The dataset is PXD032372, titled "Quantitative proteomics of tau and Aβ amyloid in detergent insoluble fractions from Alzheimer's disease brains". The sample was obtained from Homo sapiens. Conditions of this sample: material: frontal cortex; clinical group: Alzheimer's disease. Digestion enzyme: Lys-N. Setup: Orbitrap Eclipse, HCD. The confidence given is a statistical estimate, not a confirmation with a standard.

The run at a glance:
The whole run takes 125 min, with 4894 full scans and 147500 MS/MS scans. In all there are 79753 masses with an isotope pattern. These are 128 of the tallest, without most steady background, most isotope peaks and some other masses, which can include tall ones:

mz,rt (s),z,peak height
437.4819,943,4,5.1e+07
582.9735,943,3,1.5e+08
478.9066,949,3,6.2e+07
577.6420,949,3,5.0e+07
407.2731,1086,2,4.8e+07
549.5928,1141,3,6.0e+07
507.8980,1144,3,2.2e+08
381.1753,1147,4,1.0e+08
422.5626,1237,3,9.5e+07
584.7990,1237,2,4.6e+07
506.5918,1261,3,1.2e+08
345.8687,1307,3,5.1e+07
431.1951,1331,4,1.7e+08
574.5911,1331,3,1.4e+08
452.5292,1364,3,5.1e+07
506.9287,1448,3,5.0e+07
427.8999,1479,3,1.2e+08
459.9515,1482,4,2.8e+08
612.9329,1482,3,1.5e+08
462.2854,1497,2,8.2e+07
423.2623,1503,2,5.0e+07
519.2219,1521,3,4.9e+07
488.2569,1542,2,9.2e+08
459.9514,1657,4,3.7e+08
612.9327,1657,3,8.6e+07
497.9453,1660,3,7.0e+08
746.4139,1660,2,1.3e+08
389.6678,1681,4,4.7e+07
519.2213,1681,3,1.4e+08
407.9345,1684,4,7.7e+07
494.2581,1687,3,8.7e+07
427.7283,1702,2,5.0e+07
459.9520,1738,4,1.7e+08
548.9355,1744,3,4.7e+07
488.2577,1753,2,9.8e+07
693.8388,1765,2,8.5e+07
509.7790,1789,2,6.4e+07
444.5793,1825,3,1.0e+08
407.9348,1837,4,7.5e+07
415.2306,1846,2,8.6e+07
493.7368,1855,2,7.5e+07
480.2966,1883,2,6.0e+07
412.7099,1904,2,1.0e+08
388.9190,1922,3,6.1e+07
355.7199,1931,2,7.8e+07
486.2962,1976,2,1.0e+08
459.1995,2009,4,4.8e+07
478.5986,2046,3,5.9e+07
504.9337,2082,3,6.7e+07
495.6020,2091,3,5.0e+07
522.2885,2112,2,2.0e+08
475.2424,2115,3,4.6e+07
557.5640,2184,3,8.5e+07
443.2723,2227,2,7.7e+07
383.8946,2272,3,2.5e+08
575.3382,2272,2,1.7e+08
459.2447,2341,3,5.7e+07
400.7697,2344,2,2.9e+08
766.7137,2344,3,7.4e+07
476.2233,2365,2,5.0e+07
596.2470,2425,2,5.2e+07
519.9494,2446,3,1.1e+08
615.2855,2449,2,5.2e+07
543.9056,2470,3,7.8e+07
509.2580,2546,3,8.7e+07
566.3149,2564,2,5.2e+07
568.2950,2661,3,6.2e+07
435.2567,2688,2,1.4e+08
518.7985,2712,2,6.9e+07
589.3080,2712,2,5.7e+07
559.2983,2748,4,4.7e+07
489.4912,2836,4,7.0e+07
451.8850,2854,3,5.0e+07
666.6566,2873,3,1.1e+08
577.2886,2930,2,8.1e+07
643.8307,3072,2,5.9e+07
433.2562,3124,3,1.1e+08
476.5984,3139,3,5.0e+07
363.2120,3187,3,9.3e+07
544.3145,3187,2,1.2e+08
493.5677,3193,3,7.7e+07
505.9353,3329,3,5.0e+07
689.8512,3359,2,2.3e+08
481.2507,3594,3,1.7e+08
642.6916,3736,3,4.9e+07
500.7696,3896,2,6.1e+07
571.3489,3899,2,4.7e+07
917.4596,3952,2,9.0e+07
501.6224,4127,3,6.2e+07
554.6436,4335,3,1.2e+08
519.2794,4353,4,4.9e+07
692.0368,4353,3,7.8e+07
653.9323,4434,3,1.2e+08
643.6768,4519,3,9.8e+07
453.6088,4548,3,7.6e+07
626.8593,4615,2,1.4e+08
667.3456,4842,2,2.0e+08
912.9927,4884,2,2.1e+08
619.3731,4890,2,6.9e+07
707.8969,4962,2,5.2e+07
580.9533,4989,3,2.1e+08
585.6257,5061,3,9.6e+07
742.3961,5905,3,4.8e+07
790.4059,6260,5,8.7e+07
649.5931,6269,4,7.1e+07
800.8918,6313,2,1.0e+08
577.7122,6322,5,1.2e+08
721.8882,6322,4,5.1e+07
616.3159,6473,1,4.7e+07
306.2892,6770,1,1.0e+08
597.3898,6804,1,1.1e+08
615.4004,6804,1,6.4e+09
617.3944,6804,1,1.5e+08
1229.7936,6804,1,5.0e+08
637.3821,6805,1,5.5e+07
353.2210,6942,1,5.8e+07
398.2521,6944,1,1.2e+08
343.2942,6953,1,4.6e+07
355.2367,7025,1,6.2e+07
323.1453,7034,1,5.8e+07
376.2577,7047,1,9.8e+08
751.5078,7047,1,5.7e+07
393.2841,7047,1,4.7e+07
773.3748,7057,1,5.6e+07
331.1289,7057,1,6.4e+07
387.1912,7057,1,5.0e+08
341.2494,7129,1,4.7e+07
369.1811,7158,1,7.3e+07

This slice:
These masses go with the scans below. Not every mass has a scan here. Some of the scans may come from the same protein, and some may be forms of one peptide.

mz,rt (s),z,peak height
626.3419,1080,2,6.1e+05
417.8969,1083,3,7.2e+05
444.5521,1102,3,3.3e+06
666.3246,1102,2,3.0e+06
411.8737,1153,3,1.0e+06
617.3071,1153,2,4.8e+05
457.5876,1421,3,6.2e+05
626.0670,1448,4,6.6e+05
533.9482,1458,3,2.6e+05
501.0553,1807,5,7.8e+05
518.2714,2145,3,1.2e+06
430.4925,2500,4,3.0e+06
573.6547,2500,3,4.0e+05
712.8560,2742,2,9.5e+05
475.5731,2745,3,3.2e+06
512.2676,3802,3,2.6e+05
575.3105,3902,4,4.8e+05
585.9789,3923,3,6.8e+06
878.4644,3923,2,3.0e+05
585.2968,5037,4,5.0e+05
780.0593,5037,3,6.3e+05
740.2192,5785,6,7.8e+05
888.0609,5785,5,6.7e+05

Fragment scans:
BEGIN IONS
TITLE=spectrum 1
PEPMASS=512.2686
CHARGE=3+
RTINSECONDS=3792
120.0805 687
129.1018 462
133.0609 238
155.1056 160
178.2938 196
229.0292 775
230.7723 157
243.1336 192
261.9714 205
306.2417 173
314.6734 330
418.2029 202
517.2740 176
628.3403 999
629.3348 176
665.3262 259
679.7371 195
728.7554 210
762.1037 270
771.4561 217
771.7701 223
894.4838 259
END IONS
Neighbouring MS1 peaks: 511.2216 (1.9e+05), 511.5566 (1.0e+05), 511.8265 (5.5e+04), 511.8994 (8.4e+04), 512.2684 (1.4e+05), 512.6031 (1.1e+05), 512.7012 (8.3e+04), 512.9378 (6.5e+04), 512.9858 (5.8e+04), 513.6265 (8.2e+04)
Top hit: KFM(ox)ELLEPLNER
Probability: 90%
Other contenders: none
Annotated peaks:
- F immonium, 120.0805
- y5++, 314.6734
- y3, 418.2029
- y5, 628.3403
- b5, 665.3262

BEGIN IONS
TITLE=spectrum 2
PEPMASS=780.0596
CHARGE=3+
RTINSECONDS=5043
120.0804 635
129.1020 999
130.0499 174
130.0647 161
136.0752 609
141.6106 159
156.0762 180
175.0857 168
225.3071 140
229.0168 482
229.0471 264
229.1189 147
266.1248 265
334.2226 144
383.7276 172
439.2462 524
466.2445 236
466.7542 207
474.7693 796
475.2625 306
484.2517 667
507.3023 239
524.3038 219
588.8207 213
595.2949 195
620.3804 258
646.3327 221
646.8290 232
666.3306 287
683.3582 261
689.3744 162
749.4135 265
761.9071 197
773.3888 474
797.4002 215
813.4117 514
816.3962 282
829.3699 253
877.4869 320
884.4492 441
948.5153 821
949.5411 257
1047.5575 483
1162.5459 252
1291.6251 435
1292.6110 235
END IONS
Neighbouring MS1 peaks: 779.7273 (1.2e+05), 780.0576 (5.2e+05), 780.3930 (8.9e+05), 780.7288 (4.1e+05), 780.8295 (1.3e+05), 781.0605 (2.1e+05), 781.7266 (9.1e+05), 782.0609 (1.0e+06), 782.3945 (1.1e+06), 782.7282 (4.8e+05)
Top hit: KHQILEQAVEDYAETVHQLS
Probability: 99%
Other contenders: none
Annotated peaks:
- Y immonium, 136.0752
- int(VE), 229.1189
- int(HQ), 266.1248
- b7++, 439.2462
- y4-H2O, 466.2445
- b8++, 474.7693
- y4, 484.2517
- b4, 507.3023
- b9++, 524.3038
- b10++, 588.8207
- b5, 620.3804
- b11++, 646.3327
- b11++ isotope, 646.8290
- y7, 813.4117
- b7, 877.4869
- y8, 884.4492
- b8, 948.5153
- y10, 1162.5459

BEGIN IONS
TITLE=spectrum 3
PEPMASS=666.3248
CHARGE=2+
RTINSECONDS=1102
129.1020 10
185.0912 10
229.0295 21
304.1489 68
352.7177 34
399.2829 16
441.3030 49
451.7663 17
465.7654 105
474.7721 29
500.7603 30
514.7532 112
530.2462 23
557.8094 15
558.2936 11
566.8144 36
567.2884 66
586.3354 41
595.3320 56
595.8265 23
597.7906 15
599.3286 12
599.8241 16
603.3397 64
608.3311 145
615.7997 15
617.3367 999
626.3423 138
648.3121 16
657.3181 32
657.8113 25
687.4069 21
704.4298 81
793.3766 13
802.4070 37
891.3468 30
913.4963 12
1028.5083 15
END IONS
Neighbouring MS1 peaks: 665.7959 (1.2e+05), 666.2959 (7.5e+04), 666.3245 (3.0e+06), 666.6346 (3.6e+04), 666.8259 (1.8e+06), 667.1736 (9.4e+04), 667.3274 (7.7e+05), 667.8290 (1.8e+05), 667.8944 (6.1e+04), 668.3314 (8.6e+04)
Top hit: KRRPPS(ph)PEPST
Probability: 85%
Other contenders: none
Annotated peaks:
- int(PS), 185.0912
- y3, 304.1489
- b6-H3PO4++, 352.7177
- b3, 441.3030
- b8-H3PO4++, 465.7654
- b8++, 514.7532
- y5, 530.2462
- b10-H3PO4++, 557.8094
- b10-H2O++, 597.7906
- prec-H3PO4++, 617.3367
- prec-H2O++, 657.3181
- prec-NH3++, 657.8113
- b6-H3PO4, 704.4298
- y8-H3PO4, 793.3766
- b6, 802.4070
- y8, 891.3468
- b8, 1028.5083

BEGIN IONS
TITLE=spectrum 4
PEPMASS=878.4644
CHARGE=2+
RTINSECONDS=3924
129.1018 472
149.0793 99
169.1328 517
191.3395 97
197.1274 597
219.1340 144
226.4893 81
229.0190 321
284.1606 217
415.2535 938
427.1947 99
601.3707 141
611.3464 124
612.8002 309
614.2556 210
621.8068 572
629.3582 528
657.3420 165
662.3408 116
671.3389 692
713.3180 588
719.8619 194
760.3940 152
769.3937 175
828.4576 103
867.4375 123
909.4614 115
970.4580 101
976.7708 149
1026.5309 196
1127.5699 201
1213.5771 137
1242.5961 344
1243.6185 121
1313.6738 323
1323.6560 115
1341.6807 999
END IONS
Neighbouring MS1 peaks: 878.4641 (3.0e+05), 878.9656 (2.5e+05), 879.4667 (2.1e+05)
Top hit: KTAASGIPYHSEVPVSL
Probability: 90%
Other contenders: none
Annotated peaks:
- int(VP-CO), 169.1328
- int(VP), 197.1274
- y2, 219.1340
- b3-NH3, 284.1606
- y4, 415.2535
- b7-H2O, 611.3464
- b12-H2O++, 612.8002
- int(PYHSE), 614.2556
- b12++, 621.8068
- b7, 629.3582
- b13-H2O++, 662.3408
- b13++, 671.3389
- int(PYHSEV), 713.3180
- b14++, 719.8619
- b15-H2O++, 760.3940
- b15++, 769.3937
- y8, 867.4375
- b10, 1026.5309
- y10, 1127.5699
- b12, 1242.5961
- a13, 1313.6738
- b13-H2O, 1323.6560
- b13, 1341.6807

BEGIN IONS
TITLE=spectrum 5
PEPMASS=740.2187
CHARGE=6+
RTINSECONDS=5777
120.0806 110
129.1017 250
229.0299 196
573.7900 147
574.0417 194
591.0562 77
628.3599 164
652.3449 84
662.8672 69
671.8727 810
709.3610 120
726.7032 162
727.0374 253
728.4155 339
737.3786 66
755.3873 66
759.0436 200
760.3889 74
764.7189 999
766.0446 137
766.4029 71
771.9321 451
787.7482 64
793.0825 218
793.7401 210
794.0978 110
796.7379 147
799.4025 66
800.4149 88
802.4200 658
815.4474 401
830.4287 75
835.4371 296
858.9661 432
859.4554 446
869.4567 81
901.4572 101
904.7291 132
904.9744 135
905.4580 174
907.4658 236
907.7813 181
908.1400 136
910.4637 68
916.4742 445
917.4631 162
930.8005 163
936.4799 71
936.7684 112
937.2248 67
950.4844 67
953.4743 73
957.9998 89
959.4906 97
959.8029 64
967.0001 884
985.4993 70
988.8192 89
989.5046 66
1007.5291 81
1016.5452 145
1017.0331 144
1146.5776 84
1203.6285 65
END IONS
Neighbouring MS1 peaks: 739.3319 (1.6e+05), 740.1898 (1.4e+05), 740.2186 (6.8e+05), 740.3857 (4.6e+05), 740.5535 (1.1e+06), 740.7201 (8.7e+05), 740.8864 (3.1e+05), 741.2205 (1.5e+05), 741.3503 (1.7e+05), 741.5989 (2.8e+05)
Top hit: KEIQGHQPRIDDIFERSQNIVTDSSSLSAEAIRQRLADL
Probability: 90%
Other contenders: none
Annotated peaks:
- F immonium, 120.0806
- y11++, 628.3599
- y12-H2O++, 662.8672
- y12++, 671.8727
- b12++, 709.3610
- b18+++, 726.7032
- b18+++ isotope, 727.0374
- y13++, 728.4155
- prec-NH3^6, 737.3786
- b19+++, 764.7189
- y14++, 771.9321
- b20+++, 802.4200
- y15++, 815.4474
- b14-H2O++, 830.4287
- b21+++, 835.4371
- y16++, 858.9661
- b8-NH3, 901.4572
- b23+++, 907.4658
- y17++, 916.4742
- b24+++, 936.4799
- y18-H2O++, 957.9998
- y18++, 967.0001
- y19-H2O++, 1007.5291
- y19++, 1016.5452
- b19++, 1146.5776

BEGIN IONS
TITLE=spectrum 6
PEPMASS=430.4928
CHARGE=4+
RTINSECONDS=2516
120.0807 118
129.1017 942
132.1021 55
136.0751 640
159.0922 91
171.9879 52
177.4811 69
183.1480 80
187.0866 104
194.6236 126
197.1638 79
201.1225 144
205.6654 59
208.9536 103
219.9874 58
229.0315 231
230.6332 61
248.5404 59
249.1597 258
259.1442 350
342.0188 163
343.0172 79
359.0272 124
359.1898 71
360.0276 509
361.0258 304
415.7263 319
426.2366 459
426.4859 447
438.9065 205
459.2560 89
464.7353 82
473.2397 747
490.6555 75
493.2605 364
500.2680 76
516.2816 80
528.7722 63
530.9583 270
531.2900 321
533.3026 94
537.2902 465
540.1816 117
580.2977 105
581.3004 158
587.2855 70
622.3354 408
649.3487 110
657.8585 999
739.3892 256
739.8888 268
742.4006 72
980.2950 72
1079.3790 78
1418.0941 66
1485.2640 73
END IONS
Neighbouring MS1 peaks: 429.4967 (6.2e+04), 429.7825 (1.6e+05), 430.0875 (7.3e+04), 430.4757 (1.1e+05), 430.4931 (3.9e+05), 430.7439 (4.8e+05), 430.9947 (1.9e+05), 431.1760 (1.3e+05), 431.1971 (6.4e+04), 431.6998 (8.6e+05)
Top hit: KLYAGLKDLAEERRG
Probability: 99%
Other contenders: none
Annotated peaks:
- Y immonium, 136.0751
- y3++, 194.6236
- y4++, 259.1442
- y6++, 359.1898
- y7++, 415.7263
- prec-NH3++++, 426.2366
- prec-NH3++++ isotope, 426.4859
- y12+++, 438.9065
- b4-NH3, 459.2560
- y8++, 473.2397
- y13+++, 493.2605
- b5-NH3, 516.2816
- y9-NH3++, 528.7722
- y14+++, 530.9583
- y14+++ isotope, 531.2900
- b5, 533.3026
- y9++, 537.2902
- y11++, 622.3354
- y12-NH3++, 649.3487
- y12++, 657.8585
- y13++, 739.3892
- y13++ isotope, 739.8888

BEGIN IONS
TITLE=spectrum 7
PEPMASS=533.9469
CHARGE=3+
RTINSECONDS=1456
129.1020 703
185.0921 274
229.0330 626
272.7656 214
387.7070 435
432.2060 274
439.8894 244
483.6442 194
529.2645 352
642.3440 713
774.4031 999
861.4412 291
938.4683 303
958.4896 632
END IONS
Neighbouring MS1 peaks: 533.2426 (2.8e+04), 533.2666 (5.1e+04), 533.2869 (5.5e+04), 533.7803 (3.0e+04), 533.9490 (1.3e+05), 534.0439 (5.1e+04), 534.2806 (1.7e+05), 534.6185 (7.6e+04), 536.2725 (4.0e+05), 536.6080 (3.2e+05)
Top hit: KESSPIPSPTSDRKA
Probability: 90%
Other contenders: none
Annotated peaks:
- int(SP), 185.0921
- y7++, 387.7070
- b4, 432.2060
- b5, 529.2645
- b6, 642.3440
- y7, 774.4031
- y8, 861.4412
- y9, 958.4896

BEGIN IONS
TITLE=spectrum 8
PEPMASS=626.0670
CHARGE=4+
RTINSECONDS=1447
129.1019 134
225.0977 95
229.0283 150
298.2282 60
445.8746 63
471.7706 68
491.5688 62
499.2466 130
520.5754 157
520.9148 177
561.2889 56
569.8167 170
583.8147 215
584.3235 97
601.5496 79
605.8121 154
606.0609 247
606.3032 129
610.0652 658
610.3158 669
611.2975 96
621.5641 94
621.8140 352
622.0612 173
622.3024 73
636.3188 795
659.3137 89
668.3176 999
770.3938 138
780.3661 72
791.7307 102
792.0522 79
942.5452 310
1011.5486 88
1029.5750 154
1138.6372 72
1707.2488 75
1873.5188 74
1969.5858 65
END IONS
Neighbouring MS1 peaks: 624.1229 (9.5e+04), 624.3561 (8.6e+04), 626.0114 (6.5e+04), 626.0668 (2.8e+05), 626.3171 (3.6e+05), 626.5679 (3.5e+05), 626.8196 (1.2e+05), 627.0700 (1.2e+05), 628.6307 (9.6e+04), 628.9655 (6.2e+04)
Top hit: KTSRALVADSHPESERISM(ox)RQS
Probability: 60%
Other contenders: none
Annotated peaks:
- y11+++, 445.8746
- b9++, 471.7706
- y12+++, 491.5688
- y13+++, 520.5754
- y13+++ isotope, 520.9148
- b11++, 583.8147
- prec-CH4SO++++, 610.0652
- prec-CH4SO++++ isotope, 610.3158
- prec-H2O++++, 621.5641
- prec-NH3++++, 621.8140
- prec-NH3++++ isotope, 622.0612
- y11-CH4SO++, 636.3188
- y11-H2O++, 659.3137
- y11++, 668.3176
- y13++, 780.3661
- y21+++, 791.7307
- b9, 942.5452
- b10-H2O, 1011.5486
- b10, 1029.5750

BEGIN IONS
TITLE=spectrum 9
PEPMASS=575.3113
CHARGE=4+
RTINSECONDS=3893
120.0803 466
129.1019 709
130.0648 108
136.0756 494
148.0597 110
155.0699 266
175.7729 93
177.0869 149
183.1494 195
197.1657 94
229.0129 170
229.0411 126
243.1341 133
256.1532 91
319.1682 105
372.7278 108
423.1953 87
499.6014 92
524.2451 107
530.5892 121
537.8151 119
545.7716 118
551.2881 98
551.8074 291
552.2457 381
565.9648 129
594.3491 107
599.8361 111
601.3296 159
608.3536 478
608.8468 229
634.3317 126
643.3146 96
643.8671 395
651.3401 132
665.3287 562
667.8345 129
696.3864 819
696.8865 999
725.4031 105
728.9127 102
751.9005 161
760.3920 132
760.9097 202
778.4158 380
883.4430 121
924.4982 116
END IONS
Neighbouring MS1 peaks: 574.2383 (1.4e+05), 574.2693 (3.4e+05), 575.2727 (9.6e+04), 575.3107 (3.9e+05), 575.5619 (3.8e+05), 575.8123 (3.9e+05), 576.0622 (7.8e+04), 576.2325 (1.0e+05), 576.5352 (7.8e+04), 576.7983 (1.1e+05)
Top hit: KFM(ox)ELLEPLNERKHNLLAS
Probability: 90%
Other contenders: none
Annotated peaks:
- F immonium, 120.0803
- y2, 177.0869
- y6-NH3++, 319.1682
- b4, 552.2457
- b5-CH4SO, 601.3296
- b5, 665.3287
- y12++, 696.3864
- y12++ isotope, 696.8865
- y13-H2O++, 751.9005
- y13++, 760.9097
- b6, 778.4158

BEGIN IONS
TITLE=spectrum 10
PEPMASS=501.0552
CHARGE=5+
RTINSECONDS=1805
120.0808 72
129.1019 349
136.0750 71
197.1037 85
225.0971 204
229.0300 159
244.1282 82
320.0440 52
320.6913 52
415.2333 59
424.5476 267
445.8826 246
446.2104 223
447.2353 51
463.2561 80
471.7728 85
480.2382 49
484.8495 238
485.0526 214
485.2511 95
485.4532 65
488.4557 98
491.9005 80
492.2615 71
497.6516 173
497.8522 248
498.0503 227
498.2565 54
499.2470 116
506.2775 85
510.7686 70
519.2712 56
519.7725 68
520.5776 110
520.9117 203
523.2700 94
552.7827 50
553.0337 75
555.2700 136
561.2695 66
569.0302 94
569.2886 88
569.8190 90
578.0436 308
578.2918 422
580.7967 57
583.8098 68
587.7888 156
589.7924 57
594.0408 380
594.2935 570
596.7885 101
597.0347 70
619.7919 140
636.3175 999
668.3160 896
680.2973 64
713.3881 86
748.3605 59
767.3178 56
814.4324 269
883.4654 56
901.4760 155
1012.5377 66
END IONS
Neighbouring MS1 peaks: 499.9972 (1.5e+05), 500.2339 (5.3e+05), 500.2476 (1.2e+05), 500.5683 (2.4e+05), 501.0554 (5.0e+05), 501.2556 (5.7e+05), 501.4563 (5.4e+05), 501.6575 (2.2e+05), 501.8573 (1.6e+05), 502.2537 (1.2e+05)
Top hit: KTSRALVADSHPESERISM(ox)RQS
Probability: 60%
Other contenders: none
Annotated peaks:
- b6-NH3++, 320.6913
- y7-CH4SO++, 415.2333
- y11+++, 445.8826
- y7++, 447.2353
- b9-NH3++, 463.2561
- b9++, 471.7728
- prec-NH3^5, 497.6516
- prec-NH3^5 isotope, 497.8522
- prec-NH3^5 2nd isotope, 498.0503
- b10-H2O++, 506.2775
- y13+++, 520.5776
- y13+++ isotope, 520.9117
- y9-CH4SO++, 523.2700
- y9++, 555.2700
- b11++, 583.8098
- y10-CH4SO++, 587.7888
- y10++, 619.7919
- y11-CH4SO++, 636.3175
- y11++, 668.3160
- b10-NH3, 1012.5377

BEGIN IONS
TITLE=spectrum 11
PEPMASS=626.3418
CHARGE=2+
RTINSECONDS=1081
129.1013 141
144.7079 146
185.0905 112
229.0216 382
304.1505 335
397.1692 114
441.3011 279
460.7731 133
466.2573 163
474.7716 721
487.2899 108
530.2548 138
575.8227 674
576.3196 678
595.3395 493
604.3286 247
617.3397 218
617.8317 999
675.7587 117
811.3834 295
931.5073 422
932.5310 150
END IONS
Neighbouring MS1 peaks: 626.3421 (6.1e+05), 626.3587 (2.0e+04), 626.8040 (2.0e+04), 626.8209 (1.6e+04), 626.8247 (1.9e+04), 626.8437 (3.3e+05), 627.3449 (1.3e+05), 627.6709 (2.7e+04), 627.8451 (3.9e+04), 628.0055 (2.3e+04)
Against scan 3, the neutral mass is about 79.97 Da lighter. Shared peaks include that scan's b3 and y3. Shifted by that mass, divided by the ion's charge: that scan's b8++ to 474.7716, y8 to 811.3834.
Top hit: KRRPPSPEPST
Probability: 90%
Other contenders: none
Annotated peaks:
- int(PS), 185.0905
- y3, 304.1505
- b3, 441.3011
- b8-NH3++, 466.2573
- b8++, 474.7716
- prec-H2O++, 617.3397
- prec-NH3++, 617.8317
- y8, 811.3834
- b8-NH3, 931.5073

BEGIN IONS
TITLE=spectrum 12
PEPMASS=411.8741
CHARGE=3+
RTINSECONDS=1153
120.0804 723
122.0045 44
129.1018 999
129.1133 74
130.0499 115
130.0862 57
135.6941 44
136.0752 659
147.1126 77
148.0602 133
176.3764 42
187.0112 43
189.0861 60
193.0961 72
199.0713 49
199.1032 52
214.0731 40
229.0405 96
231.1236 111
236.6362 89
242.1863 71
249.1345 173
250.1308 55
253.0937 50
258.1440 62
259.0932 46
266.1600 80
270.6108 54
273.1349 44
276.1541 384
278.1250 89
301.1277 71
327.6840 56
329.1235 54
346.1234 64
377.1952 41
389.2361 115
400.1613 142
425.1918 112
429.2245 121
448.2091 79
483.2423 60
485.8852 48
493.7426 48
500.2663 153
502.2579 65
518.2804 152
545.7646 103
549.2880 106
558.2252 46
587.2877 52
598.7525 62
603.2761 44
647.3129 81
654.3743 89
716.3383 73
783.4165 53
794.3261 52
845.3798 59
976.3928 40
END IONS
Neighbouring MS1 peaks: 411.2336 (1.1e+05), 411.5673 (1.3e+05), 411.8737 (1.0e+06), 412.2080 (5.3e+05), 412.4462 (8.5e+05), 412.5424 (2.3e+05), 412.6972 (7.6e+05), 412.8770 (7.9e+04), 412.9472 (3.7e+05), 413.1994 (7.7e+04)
Top hit: KHYASEEIKE
Probability: 99%
Other contenders: none
Annotated peaks:
- y1-H2O, 130.0499
- Y immonium, 136.0752
- y1, 148.0602
- b2-NH3, 249.1345
- y2-H2O, 258.1440
- b2, 266.1600
- y2, 276.1541
- int(SEE), 346.1234
- y3, 389.2361
- b3, 429.2245
- b4-NH3, 483.2423
- b4, 500.2663
- y4, 518.2804
- b5, 587.2877
- y5, 647.3129
- b6, 716.3383
- b7, 845.3798

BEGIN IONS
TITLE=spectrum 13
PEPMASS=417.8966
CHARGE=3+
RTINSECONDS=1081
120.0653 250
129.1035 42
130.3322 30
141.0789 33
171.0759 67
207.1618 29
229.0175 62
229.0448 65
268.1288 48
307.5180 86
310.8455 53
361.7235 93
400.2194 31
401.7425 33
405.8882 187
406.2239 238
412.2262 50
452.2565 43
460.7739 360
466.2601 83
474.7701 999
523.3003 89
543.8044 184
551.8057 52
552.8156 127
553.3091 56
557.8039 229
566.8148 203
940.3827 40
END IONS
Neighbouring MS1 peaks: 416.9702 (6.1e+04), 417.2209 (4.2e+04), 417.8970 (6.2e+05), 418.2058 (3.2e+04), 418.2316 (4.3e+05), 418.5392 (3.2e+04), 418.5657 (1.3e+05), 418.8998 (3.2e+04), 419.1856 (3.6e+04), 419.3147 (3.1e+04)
Top hit: KRRPPSPEPST
Probability: 90%
Other contenders: none
Annotated peaks:
- y1, 120.0653
- b6++, 361.7235
- b7-NH3++, 401.7425
- prec-NH3+++, 412.2262
- b8-NH3++, 466.2601
- b8++, 474.7701
- b9++, 523.3003
- b10-H2O++, 557.8039
- b10++, 566.8148

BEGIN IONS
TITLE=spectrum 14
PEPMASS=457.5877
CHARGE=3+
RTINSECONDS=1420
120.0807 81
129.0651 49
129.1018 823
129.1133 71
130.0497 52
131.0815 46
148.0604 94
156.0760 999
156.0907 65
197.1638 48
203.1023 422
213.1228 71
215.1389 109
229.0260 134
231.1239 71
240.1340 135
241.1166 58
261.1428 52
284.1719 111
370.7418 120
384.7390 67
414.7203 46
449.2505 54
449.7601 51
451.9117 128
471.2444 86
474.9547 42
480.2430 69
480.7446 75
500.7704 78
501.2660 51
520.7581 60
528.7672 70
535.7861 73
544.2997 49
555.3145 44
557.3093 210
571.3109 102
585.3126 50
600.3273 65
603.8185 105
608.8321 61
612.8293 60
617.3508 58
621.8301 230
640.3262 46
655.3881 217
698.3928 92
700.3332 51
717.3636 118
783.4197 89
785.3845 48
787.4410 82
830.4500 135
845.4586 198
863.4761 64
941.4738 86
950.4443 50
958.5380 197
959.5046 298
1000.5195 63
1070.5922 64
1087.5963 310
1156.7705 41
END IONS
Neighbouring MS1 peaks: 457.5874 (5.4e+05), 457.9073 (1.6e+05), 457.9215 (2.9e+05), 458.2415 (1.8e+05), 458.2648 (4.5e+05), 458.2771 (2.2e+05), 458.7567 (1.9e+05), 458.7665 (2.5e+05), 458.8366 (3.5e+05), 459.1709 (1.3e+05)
Top hit: KEIFGRIQDKH
Probability: 95%
Other contenders: none
Annotated peaks:
- F immonium, 120.0807
- R immonium, 129.1133
- y1, 156.0760
- b2-H2O, 240.1340
- b2-NH3, 241.1166
- y2, 284.1719
- prec-NH3+++, 451.9117
- y8++, 500.7704
- b4-NH3, 501.2660
- b9-NH3++, 535.7861
- b9++, 544.2997
- y9++, 557.3093
- y10-H2O++, 612.8293
- y10++, 621.8301
- y8, 1000.5195
- b9, 1087.5963

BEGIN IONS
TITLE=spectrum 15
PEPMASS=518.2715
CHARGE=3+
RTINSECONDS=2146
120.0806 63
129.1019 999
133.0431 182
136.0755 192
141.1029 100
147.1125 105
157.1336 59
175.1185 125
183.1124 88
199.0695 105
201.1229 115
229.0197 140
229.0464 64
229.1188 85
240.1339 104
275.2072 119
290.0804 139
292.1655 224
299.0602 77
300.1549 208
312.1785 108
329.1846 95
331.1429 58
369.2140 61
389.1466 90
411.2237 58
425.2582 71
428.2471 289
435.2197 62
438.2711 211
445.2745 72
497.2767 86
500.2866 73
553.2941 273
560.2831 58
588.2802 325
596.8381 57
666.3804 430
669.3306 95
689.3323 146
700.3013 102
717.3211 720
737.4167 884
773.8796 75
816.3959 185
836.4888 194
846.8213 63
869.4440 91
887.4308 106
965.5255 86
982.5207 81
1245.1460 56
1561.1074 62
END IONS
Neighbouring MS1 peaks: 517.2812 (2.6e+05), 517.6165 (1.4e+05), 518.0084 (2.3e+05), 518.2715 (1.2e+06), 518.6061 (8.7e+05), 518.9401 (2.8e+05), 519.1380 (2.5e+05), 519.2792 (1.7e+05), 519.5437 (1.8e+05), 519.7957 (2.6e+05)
Top hit: KEAVC(cam)EVALDYKK
Probability: 99%
Other contenders: none
Annotated peaks:
- y1-H2O, 129.1019
- C(cam) immonium, 133.0431
- Y immonium, 136.0755
- y1, 147.1125
- int(EV-CO), 201.1229
- int(EV), 229.1188
- b2-H2O, 240.1339
- y2, 275.2072
- int(C(cam)E), 290.0804
- int(YK), 292.1655
- int(EAV), 300.1549
- b3, 329.1846
- int(AVC(cam)), 331.1429
- y6++, 369.2140
- int(VC(cam)E), 389.1466
- b4-NH3, 411.2237
- b4, 428.2471
- b8-H2O++, 435.2197
- y3, 438.2711
- y4, 553.2941
- a5, 560.2831
- b5, 588.2802
- y5, 666.3804
- a6, 689.3323
- b6-NH3, 700.3013
- b6, 717.3211
- y6, 737.4167
- b7, 816.3959
- y7, 836.4888
- b8, 887.4308
- y8, 965.5255

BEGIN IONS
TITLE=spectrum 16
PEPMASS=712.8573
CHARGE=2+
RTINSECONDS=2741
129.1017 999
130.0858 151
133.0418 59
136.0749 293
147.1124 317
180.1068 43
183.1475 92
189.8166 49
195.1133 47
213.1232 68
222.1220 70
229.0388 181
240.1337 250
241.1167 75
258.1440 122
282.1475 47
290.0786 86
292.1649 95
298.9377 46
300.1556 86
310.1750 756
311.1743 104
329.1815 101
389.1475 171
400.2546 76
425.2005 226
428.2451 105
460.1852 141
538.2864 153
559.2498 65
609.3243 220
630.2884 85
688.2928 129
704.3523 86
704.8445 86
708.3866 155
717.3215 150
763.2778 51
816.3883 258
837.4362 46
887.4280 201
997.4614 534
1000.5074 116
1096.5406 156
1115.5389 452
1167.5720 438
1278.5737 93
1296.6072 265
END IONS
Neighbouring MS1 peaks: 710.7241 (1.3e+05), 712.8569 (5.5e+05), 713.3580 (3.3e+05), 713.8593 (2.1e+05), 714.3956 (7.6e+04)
Compared with scan 15, the neutral mass is about 128.09 Da lighter. Recurring here: scan 15's b3, b4, b6, b7, b8 and y1. Moved by the same mass: scan 15's y3 to 310.1750 (y2 here), y4 to 425.2005 (y3 here), y5 to 538.2864 (y4 here), y6 to 609.3243 (y5 here), y7 to 708.3866 (y6 here).
Top hit: KEAVC(cam)EVALDYK
Probability: 99%
Other contenders: none
Annotated peaks:
- y1-H2O, 129.1017
- y1-NH3, 130.0858
- C(cam) immonium, 133.0418
- Y immonium, 136.0749
- y1, 147.1124
- b2-H2O, 240.1337
- b2-NH3, 241.1167
- b2, 258.1440
- int(C(cam)E), 290.0786
- y2-H2O, 292.1649
- int(EAV), 300.1556
- y2, 310.1750
- b3-H2O, 311.1743
- b3, 329.1815
- int(VC(cam)E), 389.1475
- a4, 400.2546
- y3, 425.2005
- b4, 428.2451
- int(EAVC(cam)), 460.1852
- y4, 538.2864
- y5, 609.3243
- y6, 708.3866
- b6, 717.3215
- b7, 816.3883
- y7, 837.4362
- b8, 887.4280
- y8, 997.4614
- b9, 1000.5074
- y9, 1096.5406
- b10, 1115.5389
- y10, 1167.5720
- y11, 1296.6072

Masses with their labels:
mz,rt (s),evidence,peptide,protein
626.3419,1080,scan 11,KRRPPSPEPST,SPTBN1
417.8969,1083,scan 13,KRRPPSPEPST,SPTBN1
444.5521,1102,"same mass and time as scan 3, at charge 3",KRRPPS(ph)PEPST,SPTBN1
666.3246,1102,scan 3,KRRPPS(ph)PEPST,SPTBN1
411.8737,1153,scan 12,KHYASEEIKE,SPTBN1
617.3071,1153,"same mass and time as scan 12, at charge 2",KHYASEEIKE,SPTBN1
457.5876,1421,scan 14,KEIFGRIQDKH,SPTBN1
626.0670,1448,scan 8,KTSRALVADSHPESERISM(ox)RQS (uncertain),"SPTBN1, if the peptide is right"
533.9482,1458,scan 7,KESSPIPSPTSDRKA,SPTBN1
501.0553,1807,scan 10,KTSRALVADSHPESERISM(ox)RQS (uncertain),"SPTBN1, if the peptide is right"
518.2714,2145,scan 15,KEAVC(cam)EVALDYKK,SPTBN1
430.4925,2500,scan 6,KLYAGLKDLAEERRG,SPTBN1
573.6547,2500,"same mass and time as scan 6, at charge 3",KLYAGLKDLAEERRG,SPTBN1
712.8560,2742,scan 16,KEAVC(cam)EVALDYK,SPTBN1
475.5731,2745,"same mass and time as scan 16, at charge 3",KEAVC(cam)EVALDYK,SPTBN1
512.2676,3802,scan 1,KFM(ox)ELLEPLNER,SPTBN1
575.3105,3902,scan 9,KFM(ox)ELLEPLNERKHNLLAS,SPTBN1
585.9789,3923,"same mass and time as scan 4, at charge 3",KTAASGIPYHSEVPVSL,SPTBN1
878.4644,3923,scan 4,KTAASGIPYHSEVPVSL,SPTBN1
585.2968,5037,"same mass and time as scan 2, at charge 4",KHQILEQAVEDYAETVHQLS,SPTBN1
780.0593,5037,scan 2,KHQILEQAVEDYAETVHQLS,SPTBN1
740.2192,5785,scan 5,KEIQGHQPRIDDIFERSQNIVTDSSSLSAEAIRQRLADL,SPTBN1
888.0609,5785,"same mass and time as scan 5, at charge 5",KEIQGHQPRIDDIFERSQNIVTDSSSLSAEAIRQRLADL,SPTBN1

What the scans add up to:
- Scans 1, 2, 3, 4, 5, 6, 7, 9, 11, 12, 13, 14, 15 and 16: 12 peptides of Spectrin beta chain, non-erythrocytic 1 (SPTBN1, Q01082). These scans cover residues 1466-1484, 1532-1570, 1633-1652, 1678-1692, 1815-1825, 1981-1990, 2097-2107, 2162-2176 and 2241-2270 of its 2364 residues. Scans 8 and 10 may belong here too.